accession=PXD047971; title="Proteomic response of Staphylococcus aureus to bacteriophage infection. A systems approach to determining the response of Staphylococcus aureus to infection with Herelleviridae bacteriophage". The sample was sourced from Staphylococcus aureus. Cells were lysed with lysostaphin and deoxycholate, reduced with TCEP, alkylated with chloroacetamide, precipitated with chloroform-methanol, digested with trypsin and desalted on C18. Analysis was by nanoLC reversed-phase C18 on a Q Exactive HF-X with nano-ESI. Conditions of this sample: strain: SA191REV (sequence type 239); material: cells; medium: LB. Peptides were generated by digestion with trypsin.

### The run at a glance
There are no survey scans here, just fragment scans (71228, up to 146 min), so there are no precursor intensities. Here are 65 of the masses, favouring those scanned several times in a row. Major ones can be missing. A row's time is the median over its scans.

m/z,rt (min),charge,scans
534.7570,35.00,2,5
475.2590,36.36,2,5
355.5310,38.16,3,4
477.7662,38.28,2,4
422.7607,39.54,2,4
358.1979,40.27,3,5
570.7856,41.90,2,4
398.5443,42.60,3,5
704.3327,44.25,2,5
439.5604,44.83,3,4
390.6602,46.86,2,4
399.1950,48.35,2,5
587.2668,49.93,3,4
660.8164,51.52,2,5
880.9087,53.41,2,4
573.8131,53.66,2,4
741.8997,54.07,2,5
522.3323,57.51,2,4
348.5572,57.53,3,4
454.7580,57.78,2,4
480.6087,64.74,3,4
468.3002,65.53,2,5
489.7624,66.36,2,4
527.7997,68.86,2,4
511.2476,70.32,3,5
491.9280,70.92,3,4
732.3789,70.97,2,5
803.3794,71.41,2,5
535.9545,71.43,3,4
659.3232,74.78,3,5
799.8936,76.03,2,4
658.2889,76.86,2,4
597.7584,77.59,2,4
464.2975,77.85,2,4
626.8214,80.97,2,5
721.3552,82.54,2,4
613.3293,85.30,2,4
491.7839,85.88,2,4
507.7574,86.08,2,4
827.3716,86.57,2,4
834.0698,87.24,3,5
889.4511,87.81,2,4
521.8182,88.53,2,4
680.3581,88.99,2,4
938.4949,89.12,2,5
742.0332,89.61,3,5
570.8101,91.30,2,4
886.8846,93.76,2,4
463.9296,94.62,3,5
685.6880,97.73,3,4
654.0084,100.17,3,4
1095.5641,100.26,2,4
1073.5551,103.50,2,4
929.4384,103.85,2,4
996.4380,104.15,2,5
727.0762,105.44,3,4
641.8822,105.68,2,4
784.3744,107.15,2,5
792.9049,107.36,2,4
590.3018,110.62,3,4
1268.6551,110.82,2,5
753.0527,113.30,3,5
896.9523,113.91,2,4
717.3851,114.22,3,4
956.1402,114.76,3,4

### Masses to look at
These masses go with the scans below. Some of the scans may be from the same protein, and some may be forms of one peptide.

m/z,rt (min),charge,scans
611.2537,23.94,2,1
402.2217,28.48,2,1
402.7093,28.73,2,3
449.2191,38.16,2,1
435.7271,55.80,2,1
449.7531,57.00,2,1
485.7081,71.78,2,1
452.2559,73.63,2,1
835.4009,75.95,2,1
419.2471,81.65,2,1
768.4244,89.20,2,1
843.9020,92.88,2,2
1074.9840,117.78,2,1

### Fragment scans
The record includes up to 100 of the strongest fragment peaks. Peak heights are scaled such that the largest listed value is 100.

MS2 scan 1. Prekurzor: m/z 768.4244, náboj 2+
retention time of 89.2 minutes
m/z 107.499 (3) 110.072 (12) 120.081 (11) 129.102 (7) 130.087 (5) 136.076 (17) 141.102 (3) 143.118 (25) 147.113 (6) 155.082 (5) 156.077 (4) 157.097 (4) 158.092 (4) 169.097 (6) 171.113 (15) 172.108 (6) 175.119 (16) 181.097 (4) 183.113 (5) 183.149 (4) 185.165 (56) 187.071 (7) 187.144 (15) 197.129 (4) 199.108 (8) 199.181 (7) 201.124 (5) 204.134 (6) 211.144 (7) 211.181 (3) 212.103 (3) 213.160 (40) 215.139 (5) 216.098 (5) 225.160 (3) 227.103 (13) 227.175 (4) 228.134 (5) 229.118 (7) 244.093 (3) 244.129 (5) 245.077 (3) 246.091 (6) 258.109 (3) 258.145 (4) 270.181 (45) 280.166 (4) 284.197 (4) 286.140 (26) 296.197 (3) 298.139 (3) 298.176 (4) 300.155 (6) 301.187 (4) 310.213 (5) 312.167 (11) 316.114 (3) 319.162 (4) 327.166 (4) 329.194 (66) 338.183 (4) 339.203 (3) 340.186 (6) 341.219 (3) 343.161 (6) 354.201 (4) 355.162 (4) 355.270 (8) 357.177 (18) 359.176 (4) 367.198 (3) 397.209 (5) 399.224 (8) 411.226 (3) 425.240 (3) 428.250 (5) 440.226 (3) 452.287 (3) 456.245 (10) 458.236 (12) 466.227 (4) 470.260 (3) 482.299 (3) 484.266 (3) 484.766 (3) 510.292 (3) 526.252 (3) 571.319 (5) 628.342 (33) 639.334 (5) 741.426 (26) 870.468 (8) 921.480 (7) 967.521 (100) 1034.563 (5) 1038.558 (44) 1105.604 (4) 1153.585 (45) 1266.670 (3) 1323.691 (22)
ID: VLGIDAPEIGIEPGR
Chance of being right: 0.99
Source protein: Diaminopimelate decarboxylase (lysA_1, A0A8S1I9X2)
Ions assigned:
- internal AP-CO, 141.102
- internal LG-CO, 143.118
- internal PG, 155.082
- y_1-NH3, 158.092
- internal AP, 169.097
- internal LG, 171.113
- y_1, 175.119
- a_2, 185.165
- internal DA, 187.071
- internal PE-CO, 199.108
- internal ID-CO, 201.124
- b_2, 213.160
- internal PE, 227.103
- internal ID, 229.118
- b_3, 270.181
- internal LGI, 284.197
- internal GID, 286.140
- internal APE, 298.139
- internal IDA, 300.155
- y_3-NH3, 312.167
- y_3, 329.194
- internal PEI, 340.186
- internal GIDA, 357.177
- internal IDAP, 397.209
- internal LGID, 399.224
- internal APEI, 411.226
- y_4-H2O, 440.226
- y_4, 458.236
- y_9++, 484.266
- y_9++ isotope, 484.766
- internal PEIGI, 510.292
- y_5, 571.319
- y_6, 628.342
- internal PEIGIE, 639.334
- y_7, 741.426
- y_8, 870.468
- y_9, 967.521
- y_10, 1038.558
- y_11, 1153.585
- y_12, 1266.670
- y_13, 1323.691

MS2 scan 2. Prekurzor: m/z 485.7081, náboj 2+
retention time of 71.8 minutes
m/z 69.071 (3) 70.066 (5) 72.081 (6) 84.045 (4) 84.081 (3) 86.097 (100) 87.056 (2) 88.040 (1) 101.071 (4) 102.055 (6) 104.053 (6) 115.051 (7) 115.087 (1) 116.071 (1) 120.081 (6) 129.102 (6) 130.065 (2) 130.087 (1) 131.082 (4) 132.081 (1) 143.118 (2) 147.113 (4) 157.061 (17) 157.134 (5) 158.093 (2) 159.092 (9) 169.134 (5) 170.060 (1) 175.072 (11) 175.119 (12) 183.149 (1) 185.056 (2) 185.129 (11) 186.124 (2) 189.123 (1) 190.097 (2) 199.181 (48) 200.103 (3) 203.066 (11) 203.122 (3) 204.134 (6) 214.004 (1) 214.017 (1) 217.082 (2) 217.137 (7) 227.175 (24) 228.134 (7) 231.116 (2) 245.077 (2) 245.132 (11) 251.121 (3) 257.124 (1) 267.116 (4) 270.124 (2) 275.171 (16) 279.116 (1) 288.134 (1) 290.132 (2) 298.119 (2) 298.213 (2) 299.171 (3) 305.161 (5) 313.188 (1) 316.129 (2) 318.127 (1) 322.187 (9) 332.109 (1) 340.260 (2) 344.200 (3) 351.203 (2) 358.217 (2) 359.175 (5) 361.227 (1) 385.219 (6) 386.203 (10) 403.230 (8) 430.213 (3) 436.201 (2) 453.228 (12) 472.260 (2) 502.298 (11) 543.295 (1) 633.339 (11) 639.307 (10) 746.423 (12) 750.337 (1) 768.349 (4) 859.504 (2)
ID: SDEWMFR
Chance of being right: 0.99
Source protein: Octanoyltransferase LipM (lipM, A0A0E8GJ70)
Ions assigned:
- imm(E-H2O), 84.045
- imm(D), 88.040
- imm(E), 102.055
- imm(M), 104.053
- imm(F), 120.081
- y_1-NH3, 158.093
- imm(W), 159.092
- a_2, 175.072
- y_1, 175.119
- b_2-H2O, 185.056
- b_2, 203.066
- y_2-NH3, 305.161
- y_2, 322.187
- b_3, 332.109
- y_3-NH3, 436.201
- y_3, 453.228
- y_4, 639.307
- y_5-H2O, 750.337
- y_5, 768.349

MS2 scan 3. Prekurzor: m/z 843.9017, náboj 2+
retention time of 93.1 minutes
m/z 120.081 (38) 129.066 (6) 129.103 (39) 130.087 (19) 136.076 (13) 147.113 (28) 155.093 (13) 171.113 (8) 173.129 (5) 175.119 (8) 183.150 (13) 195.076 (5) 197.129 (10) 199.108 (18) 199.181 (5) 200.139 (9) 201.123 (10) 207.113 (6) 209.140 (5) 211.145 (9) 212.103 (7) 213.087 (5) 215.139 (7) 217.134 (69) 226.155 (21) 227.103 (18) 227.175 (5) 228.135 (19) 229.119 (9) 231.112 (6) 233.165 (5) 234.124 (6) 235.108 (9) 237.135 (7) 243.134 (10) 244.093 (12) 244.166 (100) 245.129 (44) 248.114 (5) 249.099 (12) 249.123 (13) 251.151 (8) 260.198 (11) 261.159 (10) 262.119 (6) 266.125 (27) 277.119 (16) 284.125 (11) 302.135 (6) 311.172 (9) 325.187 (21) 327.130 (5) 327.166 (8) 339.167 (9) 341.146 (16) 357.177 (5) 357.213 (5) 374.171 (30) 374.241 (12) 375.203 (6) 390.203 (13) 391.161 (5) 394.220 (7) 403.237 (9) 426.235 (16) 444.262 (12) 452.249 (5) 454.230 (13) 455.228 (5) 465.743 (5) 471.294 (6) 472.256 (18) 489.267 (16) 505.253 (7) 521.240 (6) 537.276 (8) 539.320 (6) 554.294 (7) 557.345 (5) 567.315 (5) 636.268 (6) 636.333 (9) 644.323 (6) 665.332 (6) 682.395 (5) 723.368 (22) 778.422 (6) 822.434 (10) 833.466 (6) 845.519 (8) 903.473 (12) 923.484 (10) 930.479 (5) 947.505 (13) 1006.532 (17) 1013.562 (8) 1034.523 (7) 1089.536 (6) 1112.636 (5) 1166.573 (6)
ID: PFEFDQTVSFDNLK
Chance of being right: 0.99
Source protein: DUF177 domain-containing protein (GAY51_10840, A0A6A9H183)
Ions assigned:
- imm(F), 120.081
- y_1-H2O, 129.103
- y_1-NH3, 130.087
- y_1, 147.113
- a_2, 217.134
- b_2, 245.129
- y_2, 260.198
- y_3-NH3, 357.213
- b_3, 374.171
- y_3, 374.241
- internal FDQ, 391.161
- y_4, 489.267
- b_4, 521.240
- b_5, 636.268
- y_5, 636.333
- y_6, 723.368
- y_7, 822.434
- y_8, 923.484
- y_9-NH3, 1034.523
- y_10, 1166.573

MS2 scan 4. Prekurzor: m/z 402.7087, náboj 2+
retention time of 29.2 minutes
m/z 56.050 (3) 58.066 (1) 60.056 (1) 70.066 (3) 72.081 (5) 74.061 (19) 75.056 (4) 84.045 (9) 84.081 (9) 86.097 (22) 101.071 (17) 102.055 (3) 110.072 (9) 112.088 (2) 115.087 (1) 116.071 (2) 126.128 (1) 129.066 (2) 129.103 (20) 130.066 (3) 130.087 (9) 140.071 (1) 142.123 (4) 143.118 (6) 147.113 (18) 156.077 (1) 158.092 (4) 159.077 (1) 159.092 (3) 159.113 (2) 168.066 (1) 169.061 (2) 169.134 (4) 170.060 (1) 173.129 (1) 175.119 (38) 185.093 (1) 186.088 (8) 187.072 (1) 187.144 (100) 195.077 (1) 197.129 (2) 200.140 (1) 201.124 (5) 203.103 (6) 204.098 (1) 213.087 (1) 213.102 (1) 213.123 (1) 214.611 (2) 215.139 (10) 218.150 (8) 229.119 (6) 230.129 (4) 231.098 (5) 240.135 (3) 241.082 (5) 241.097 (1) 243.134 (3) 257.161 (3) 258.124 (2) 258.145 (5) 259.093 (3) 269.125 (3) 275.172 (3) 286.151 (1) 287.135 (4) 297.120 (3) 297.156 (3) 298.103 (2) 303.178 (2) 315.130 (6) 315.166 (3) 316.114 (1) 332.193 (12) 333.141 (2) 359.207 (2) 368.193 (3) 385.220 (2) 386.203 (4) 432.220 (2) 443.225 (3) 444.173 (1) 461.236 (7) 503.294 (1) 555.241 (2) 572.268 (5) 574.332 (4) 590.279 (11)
ID: TLEEGQK
Chance of being right: 0.99
Source protein: Cold shock protein CspA (cspB, O33591)
Ions assigned:
- a_1, 74.061
- imm(E-H2O), 84.045
- imm(K-NH3), 84.081
- imm(L/I), 86.097
- imm(Q), 101.071
- imm(E), 102.055
- y_1-H2O, 129.103
- y_1-NH3, 130.087
- y_1, 147.113
- internal GQ-CO, 158.092
- internal EG-CO, 159.077
- internal EG-H2O, 169.061
- internal GQ, 186.088
- internal EG, 187.072
- a_2, 187.144
- b_2-H2O, 197.129
- b_2, 215.139
- internal EE-CO, 231.098
- internal EE-H2O, 241.082
- internal LE, 243.134
- y_2-H2O, 257.161
- y_2-NH3, 258.145
- internal EE, 259.093
- y_2, 275.172
- internal EGQ-H2O, 297.120
- internal EEG-H2O, 298.103
- internal EGQ, 315.130
- y_3-NH3, 315.166
- internal EEG, 316.114
- y_3, 332.193
- y_4-H2O, 443.225
- internal EEGQ, 444.173
- y_4, 461.236
- y_5-H2O, 572.268
- y_5, 590.279

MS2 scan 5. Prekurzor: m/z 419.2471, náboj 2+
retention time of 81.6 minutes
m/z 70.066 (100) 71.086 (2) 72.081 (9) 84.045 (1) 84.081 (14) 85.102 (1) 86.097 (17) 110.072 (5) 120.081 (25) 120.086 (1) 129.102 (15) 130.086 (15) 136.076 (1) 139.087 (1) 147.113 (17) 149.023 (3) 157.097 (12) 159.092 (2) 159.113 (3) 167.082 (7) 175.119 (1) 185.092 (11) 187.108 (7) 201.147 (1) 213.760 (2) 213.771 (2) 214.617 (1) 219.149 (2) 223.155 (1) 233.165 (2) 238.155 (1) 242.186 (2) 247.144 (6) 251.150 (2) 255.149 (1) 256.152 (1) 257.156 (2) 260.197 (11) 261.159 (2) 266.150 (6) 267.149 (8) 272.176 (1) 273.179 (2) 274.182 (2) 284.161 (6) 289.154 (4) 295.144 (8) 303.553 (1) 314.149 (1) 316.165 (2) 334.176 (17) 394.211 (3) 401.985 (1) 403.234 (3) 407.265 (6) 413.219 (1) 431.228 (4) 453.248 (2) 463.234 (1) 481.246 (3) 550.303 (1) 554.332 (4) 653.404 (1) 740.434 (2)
ID: PSVFFLK
Chance of being right: 0.99
Source protein: Diaminopimelate decarboxylase (lysA_1, A0A8S1I9X2)
Ions assigned:
- imm(P), 70.066
- imm(V), 72.081
- imm(K-NH3), 84.081
- imm(L/I), 86.097
- imm(F), 120.081
- y_1-H2O, 129.102
- y_1-NH3, 130.086
- y_1, 147.113
- a_2, 157.097
- internal SV-CO, 159.113
- b_2-H2O, 167.082
- b_2, 185.092
- internal SV, 187.108
- internal VF-CO, 219.149
- internal FL-CO, 233.165
- y_2-H2O, 242.186
- internal VF, 247.144
- y_2, 260.197
- internal FL, 261.159
- b_3-H2O, 266.150
- internal FF-CO, 267.149
- b_3, 284.161
- internal FF, 295.144
- internal SVF-H2O, 316.165
- internal SVF, 334.176
- internal VFF, 394.211
- a_4, 403.234
- y_3, 407.265
- b_4-H2O, 413.219
- b_4, 431.228
- internal SVFF, 481.246
- y_4, 554.332
- y_5, 653.404
- y_6, 740.434

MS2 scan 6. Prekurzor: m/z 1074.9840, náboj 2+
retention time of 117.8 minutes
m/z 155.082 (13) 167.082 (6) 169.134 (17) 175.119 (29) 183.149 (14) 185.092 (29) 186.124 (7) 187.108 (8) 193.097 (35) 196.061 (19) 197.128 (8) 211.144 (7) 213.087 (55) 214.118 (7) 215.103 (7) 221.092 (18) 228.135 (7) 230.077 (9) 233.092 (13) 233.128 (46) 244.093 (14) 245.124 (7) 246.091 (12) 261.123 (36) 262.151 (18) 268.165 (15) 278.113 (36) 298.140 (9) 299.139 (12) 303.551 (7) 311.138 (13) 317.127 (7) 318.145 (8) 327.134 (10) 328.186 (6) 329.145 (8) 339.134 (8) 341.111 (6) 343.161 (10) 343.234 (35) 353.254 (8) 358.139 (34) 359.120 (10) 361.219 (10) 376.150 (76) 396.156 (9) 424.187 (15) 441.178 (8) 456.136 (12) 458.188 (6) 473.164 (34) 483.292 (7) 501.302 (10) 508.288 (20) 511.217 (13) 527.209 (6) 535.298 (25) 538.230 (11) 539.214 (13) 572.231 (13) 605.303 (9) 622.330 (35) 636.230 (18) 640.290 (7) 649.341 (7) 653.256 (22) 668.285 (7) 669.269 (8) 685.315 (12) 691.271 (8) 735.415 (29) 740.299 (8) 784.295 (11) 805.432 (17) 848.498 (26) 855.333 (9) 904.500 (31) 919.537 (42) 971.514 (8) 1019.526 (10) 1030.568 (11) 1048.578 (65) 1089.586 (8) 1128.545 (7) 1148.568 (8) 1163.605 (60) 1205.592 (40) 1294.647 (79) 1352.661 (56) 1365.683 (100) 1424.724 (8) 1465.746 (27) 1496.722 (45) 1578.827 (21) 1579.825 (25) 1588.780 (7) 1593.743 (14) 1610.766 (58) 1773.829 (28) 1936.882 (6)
ID: DPYYNMAMDEALLNFVSR
Chance of being right: 0.90
Source protein: Octanoyltransferase LipM (lipM, A0A0E8GJ70)
Ions assigned:
- y_1, 175.119
- a_2, 185.092
- internal VS, 187.108
- b_2, 213.087
- internal LN, 228.135
- internal PY-CO, 233.128
- y_2-NH3, 245.124
- internal NM, 246.091
- internal PY, 261.123
- y_2, 262.151
- internal YN, 278.113
- internal YY-CO, 299.139
- internal NMA, 317.127
- internal YY, 327.134
- b_3-H2O, 358.139
- y_3, 361.219
- b_3, 376.150
- internal PYY, 424.187
- internal YYN, 441.178
- y_4, 508.288
- a_4, 511.217
- internal PYYN, 538.230
- b_4, 539.214
- y_5-NH3, 605.303
- y_5, 622.330
- b_5-NH3, 636.230
- b_5, 653.256
- internal PYYNM, 669.269
- y_6, 735.415
- b_6, 784.295
- y_7, 848.498
- b_7, 855.333
- y_8, 919.537
- y_9-H2O, 1030.568
- y_9, 1048.578
- y_10, 1163.605
- y_11, 1294.647
- y_12, 1365.683
- y_13, 1496.722
- y_14-NH3, 1593.743
- y_14, 1610.766
- y_15, 1773.829
- y_16, 1936.882

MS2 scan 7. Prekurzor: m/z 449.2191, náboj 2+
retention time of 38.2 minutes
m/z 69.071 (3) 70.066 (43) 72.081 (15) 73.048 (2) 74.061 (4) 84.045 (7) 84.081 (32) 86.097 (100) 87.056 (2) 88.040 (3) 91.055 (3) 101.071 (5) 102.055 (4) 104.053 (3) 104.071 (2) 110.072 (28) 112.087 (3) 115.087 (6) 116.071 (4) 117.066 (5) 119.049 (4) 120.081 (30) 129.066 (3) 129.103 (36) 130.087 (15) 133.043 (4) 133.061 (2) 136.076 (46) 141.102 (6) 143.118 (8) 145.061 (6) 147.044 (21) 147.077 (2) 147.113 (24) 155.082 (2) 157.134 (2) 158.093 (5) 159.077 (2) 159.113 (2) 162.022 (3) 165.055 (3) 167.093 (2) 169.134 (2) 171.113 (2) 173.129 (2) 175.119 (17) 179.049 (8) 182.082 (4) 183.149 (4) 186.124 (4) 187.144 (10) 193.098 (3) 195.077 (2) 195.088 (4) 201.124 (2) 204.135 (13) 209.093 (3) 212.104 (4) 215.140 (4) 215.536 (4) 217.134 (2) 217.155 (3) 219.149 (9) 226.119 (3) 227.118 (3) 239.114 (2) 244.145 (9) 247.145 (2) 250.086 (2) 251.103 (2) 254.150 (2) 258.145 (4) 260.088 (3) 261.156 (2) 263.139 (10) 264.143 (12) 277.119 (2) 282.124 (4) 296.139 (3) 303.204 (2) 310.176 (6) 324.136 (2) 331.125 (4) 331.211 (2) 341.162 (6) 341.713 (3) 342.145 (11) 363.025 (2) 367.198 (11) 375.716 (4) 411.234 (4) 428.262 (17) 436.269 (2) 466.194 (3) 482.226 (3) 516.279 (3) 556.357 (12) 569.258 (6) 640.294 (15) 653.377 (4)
ID: SGIASDGYK
Chance of being right: 0.95
Source protein: Cold shock protein CspA (cspB, O33591)
Ions assigned:
- imm(K-NH3), 84.081
- imm(L/I), 86.097
- imm(D), 88.040
- a_2, 117.066
- y_1-H2O, 129.103
- y_1-NH3, 130.087
- imm(Y), 136.076
- b_2, 145.061
- y_1, 147.113
- b_3, 258.145
- internal SDG, 260.088
- y_2, 310.176
- internal ASDG, 331.125
- y_3, 367.198
- y_4, 482.226
- y_5, 569.258
- y_6, 640.294

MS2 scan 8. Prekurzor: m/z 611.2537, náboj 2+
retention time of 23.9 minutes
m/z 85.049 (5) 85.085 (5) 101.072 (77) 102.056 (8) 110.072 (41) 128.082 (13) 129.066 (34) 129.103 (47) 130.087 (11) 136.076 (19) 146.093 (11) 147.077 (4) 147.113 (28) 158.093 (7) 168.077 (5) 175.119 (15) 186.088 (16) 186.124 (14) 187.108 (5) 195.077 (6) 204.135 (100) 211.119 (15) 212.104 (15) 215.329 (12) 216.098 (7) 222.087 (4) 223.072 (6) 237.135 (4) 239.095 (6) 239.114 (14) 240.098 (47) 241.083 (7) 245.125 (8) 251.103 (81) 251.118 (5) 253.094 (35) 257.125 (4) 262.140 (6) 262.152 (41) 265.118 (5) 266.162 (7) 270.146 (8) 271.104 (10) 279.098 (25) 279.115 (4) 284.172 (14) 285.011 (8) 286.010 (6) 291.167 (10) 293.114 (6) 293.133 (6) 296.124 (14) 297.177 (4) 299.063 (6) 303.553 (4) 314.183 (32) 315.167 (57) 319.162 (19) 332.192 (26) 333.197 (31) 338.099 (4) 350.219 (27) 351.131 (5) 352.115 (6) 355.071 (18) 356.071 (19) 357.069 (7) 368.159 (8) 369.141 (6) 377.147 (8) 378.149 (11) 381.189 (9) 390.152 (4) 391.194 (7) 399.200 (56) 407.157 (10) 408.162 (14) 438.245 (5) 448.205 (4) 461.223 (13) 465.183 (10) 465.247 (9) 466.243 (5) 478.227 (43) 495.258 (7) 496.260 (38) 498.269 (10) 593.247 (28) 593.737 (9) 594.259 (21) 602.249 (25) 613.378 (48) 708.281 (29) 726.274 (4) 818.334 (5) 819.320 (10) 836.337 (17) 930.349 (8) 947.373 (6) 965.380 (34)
ID: QQEQDDSESR
Chance of being right: 0.99
Source protein: DUF177 domain-containing protein (GAY51_10840, A0A6A9H183)
Ions assigned:
- a_1, 101.072
- imm(E), 102.056
- y_1-NH3, 158.093
- y_1, 175.119
- b_2-H2O, 239.114
- b_2-NH3, 240.098
- y_2-NH3, 245.125
- b_2, 257.125
- y_2, 262.152
- b_3-H2O, 368.159
- b_3-NH3, 369.141
- y_3, 391.194
- y_4, 478.227
- y_5, 593.247
- p-H2O++, 602.249
- y_6, 708.281
- b_6-H2O, 726.274
- y_7-H2O, 818.334
- y_7-NH3, 819.320
- y_7, 836.337
- y_8-H2O, 947.373
- y_8, 965.380

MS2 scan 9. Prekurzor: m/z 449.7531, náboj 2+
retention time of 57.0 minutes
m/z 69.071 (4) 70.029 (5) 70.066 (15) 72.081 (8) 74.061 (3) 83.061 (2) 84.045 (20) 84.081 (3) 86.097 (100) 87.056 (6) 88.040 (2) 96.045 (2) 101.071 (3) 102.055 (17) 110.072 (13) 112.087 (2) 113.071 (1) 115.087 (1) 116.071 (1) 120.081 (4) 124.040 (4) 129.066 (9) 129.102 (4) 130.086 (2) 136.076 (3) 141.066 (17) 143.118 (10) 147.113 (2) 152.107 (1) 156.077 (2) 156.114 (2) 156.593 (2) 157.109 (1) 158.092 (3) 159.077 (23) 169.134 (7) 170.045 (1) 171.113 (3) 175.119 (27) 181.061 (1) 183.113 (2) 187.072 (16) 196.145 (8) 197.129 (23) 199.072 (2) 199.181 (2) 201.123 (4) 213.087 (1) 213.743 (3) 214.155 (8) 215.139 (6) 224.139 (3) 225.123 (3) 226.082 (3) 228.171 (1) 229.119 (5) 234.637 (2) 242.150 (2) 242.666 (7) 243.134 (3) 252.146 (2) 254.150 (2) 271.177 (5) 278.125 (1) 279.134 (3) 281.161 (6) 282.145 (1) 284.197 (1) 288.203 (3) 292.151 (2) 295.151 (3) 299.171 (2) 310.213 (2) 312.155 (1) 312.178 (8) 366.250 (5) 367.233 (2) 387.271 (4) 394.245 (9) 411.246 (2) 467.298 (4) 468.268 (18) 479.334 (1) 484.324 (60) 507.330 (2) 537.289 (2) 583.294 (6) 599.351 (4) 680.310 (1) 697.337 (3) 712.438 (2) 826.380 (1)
ID: GEIDPVIR
Chance of being right: 0.99
Source protein: Octanoyltransferase LipM (lipM, A0A0E8GJ70)
Ions assigned:
- imm(P), 70.066
- imm(V), 72.081
- imm(E-H2O), 84.045
- imm(L/I), 86.097
- imm(D), 88.040
- imm(E), 102.055
- imm(R-NH3), 112.087
- y_1-H2O, 157.109
- y_1-NH3, 158.092
- a_2, 159.077
- internal PV-CO, 169.134
- y_1, 175.119
- b_2, 187.072
- internal PV, 197.129
- internal ID-CO, 201.123
- internal DP, 213.087
- internal EI-CO, 215.139
- internal EI-H2O, 225.123
- internal ID, 229.119
- y_4++, 242.666
- internal EI, 243.134
- y_2-NH3, 271.177
- b_3-H2O, 282.145
- y_2, 288.203
- internal PVI, 310.213
- internal DPV, 312.155
- y_3, 387.271
- y_4-NH3, 467.298
- y_4, 484.324
- y_5, 599.351
- y_6, 712.438

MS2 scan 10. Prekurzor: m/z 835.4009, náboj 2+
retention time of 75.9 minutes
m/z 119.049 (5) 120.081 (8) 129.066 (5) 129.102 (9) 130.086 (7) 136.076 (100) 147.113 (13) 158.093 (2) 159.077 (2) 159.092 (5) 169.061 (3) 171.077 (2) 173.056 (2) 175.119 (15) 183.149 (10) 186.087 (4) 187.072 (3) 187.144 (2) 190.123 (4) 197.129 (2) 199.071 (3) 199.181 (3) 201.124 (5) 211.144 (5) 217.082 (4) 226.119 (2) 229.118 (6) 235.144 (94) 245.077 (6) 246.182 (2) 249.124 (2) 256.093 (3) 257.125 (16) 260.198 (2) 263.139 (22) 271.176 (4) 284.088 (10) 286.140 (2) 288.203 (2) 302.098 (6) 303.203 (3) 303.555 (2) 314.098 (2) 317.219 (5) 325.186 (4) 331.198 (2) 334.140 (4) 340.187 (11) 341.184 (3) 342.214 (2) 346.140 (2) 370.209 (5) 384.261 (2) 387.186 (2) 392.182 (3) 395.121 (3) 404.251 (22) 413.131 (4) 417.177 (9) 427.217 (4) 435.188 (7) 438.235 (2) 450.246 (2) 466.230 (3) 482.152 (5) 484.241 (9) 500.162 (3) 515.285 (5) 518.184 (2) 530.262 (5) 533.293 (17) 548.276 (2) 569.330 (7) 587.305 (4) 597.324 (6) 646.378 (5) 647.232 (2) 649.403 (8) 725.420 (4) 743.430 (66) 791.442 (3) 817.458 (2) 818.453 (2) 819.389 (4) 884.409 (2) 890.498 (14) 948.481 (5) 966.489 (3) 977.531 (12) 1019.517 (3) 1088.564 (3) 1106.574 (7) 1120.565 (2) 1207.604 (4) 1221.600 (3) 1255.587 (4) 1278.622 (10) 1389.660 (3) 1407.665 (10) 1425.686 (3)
ID: YVEGDESFPIESGIK
Chance of being right: 0.99
Source protein: Diaminopimelate decarboxylase (lysA_1, A0A8S1I9X2)
Ions assigned:
- imm(F), 120.081
- y_1-H2O, 129.102
- y_1-NH3, 130.086
- imm(Y), 136.076
- y_1, 147.113
- internal EG-CO, 159.077
- internal EG-H2O, 169.061
- internal GD, 173.056
- internal PI-CO, 183.149
- internal EG, 187.072
- internal ES-H2O, 199.071
- internal VE-CO, 201.124
- internal PI, 211.144
- internal ES, 217.082
- internal VE, 229.118
- a_2, 235.144
- internal DE, 245.077
- y_2, 260.198
- b_2, 263.139
- internal EGD-H2O, 284.088
- internal VEG, 286.140
- internal EGD, 302.098
- y_3, 317.219
- internal PIE, 340.187
- internal IESG, 387.186
- b_3, 392.182
- y_4, 404.251
- internal PIES, 427.217
- internal PIESG, 484.241
- y_5-H2O, 515.285
- y_5, 533.293
- internal PIESGI, 597.324
- y_6, 646.378
- y_7-H2O, 725.420
- y_7, 743.430
- y_8, 890.498
- y_9, 977.531
- y_10-H2O, 1088.564
- y_10, 1106.574
- y_11, 1221.600
- y_12, 1278.622
- y_13-H2O, 1389.660
- y_13, 1407.665

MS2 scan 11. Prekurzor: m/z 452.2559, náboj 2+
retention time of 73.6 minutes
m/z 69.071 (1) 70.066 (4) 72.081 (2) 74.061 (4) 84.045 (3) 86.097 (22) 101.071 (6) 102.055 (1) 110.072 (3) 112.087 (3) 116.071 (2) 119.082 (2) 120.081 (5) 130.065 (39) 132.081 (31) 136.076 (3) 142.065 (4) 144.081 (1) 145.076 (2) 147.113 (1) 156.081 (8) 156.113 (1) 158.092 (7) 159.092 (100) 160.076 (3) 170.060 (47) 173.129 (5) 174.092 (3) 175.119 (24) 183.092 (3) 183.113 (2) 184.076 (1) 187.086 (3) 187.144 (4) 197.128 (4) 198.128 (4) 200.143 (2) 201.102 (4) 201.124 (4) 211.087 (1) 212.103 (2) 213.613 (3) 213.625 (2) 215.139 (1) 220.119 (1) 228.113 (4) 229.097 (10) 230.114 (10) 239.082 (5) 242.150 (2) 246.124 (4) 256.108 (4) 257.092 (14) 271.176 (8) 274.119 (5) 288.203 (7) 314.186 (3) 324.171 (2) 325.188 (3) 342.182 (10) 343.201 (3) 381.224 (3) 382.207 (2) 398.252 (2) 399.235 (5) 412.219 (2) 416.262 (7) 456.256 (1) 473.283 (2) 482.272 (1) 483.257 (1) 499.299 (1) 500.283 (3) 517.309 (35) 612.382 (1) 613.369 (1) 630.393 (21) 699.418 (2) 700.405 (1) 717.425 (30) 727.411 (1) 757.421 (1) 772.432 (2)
ID: WSITQIR
Chance of being right: 0.50
Not ruled out: WSITQLR - 0.50
Mass alone cannot separate the I and L versions.
Source protein: DUF177 domain-containing protein (GAY51_10840, A0A6A9H183)
Ions assigned, taking the likeliest candidate:
- imm(T), 74.061
- imm(Q-NH3), 84.045
- imm(L/I), 86.097
- imm(Q), 101.071
- imm(R-NH3), 112.087
- y_1-NH3, 158.092
- imm(W), 159.092
- internal SI-CO, 173.129
- y_1, 175.119
- internal SI-H2O, 183.113
- internal IT-CO, 187.144
- internal IT-H2O, 197.128
- internal SI, 201.124
- internal TQ-H2O, 212.103
- internal IT, 215.139
- internal TQ, 230.114
- internal QI, 242.150
- a_2, 246.124
- b_2-H2O, 256.108
- y_2-NH3, 271.176
- b_2, 274.119
- y_2, 288.203
- y_3-H2O, 398.252
- y_3-NH3, 399.235
- y_3, 416.262
- y_4-H2O, 499.299
- y_4-NH3, 500.283
- y_4, 517.309
- y_5-H2O, 612.382
- y_5-NH3, 613.369
- y_5, 630.393
- y_6-H2O, 699.418
- y_6-NH3, 700.405
- y_6, 717.425

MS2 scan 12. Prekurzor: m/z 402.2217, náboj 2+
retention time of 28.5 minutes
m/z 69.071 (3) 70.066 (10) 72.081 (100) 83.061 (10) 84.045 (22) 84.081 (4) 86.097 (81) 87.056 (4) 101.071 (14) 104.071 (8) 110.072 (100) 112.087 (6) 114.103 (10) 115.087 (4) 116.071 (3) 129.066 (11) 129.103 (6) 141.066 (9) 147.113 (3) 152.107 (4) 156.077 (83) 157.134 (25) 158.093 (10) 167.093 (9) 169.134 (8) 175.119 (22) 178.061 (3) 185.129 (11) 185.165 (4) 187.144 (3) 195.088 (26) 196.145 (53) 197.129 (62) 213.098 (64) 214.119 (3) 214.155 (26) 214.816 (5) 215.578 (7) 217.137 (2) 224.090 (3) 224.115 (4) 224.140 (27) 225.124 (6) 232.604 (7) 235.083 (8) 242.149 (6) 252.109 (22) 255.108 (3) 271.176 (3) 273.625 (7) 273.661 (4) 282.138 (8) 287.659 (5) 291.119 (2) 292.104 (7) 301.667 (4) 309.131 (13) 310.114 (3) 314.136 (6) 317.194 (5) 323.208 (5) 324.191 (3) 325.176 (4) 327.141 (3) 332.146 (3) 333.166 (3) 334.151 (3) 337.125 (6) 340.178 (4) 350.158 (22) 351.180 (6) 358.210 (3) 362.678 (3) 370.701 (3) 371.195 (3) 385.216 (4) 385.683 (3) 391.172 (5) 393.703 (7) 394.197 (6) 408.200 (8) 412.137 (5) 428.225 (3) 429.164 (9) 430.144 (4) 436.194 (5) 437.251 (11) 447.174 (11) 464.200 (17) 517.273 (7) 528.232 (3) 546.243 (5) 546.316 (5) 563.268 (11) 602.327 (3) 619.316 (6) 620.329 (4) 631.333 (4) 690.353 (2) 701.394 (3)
ID: IAGSAQTR
Chance of being right: 0.90
Source protein: Octanoyltransferase LipM (lipM, A0A0E8GJ70)
Ions assigned:
- imm(Q-NH3), 84.045
- imm(L/I), 86.097
- imm(Q), 101.071
- imm(R-NH3), 112.087
- a_2, 157.134
- y_1-NH3, 158.093
- y_1, 175.119
- b_2, 185.129
- a_3, 214.155
- b_3-H2O, 224.140
- b_3, 242.149
- y_6, 619.316
- y_7, 690.353

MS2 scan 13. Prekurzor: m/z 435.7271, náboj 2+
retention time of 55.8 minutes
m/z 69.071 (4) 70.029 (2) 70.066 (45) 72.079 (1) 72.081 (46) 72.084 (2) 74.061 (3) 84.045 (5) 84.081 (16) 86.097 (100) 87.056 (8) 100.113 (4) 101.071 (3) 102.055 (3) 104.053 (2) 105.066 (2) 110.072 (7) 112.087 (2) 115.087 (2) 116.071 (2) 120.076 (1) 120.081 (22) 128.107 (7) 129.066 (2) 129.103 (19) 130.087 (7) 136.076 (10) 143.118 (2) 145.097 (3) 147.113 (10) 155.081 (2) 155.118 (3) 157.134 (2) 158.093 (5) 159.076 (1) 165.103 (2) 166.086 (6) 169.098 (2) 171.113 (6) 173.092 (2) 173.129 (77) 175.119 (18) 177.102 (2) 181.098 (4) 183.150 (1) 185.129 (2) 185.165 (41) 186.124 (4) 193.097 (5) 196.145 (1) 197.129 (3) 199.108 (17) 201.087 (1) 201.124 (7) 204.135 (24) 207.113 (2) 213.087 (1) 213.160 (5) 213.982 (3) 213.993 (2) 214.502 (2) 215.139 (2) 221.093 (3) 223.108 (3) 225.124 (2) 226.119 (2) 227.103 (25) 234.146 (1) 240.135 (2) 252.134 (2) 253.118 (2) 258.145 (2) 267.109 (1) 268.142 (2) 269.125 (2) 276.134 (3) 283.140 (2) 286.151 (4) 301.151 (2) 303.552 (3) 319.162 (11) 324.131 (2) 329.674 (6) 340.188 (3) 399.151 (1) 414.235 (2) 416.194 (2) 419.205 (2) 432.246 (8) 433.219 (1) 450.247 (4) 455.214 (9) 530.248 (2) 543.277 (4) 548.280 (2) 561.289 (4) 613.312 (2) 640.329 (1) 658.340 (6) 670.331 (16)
ID: unknown

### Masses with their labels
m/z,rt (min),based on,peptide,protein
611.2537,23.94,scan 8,QQEQDDSESR,DUF177 domain-containing protein (A0A6A9H183)
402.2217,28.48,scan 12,IAGSAQTR,lipM
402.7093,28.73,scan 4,TLEEGQK,cspB
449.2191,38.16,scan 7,SGIASDGYK,cspB
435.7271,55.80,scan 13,unlabelled,-
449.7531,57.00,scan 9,GEIDPVIR,lipM
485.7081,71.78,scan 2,SDEWMFR,lipM
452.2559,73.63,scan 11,WSITQIR (I or L uncertain),DUF177 domain-containing protein (A0A6A9H183)
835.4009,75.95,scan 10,YVEGDESFPIESGIK,Diaminopimelate decarboxylase (A0A8S1I9X2)
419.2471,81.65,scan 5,PSVFFLK,Diaminopimelate decarboxylase (A0A8S1I9X2)
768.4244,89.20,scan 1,VLGIDAPEIGIEPGR,Diaminopimelate decarboxylase (A0A8S1I9X2)
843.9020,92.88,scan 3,PFEFDQTVSFDNLK,DUF177 domain-containing protein (A0A6A9H183)
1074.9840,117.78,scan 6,DPYYNMAMDEALLNFVSR,lipM

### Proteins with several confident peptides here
- Scans 1, 5 and 10: 3 peptides of Diaminopimelate decarboxylase (lysA_1, A0A8S1I9X2). These scans cover residues 202-216, 228-242 and 353-359 of its 381 residues.
- Scans 2, 6, 9 and 12: 4 peptides of Octanoyltransferase LipM (lipM, A0A0E8GJ70). These scans cover residues 14-39, 165-172 and 269-275 of its 276 residues.
- Scans 3, 8 and 11: 3 peptides of DUF177 domain-containing protein (GAY51_10840, A0A6A9H183). These scans cover residues 3-9, 15-28 and 159-168 of its 185 residues.
- Scans 4 and 7: 2 peptides of Cold shock protein CspA (cspB, O33591). These scans cover residues 31-46 of its 66 residues.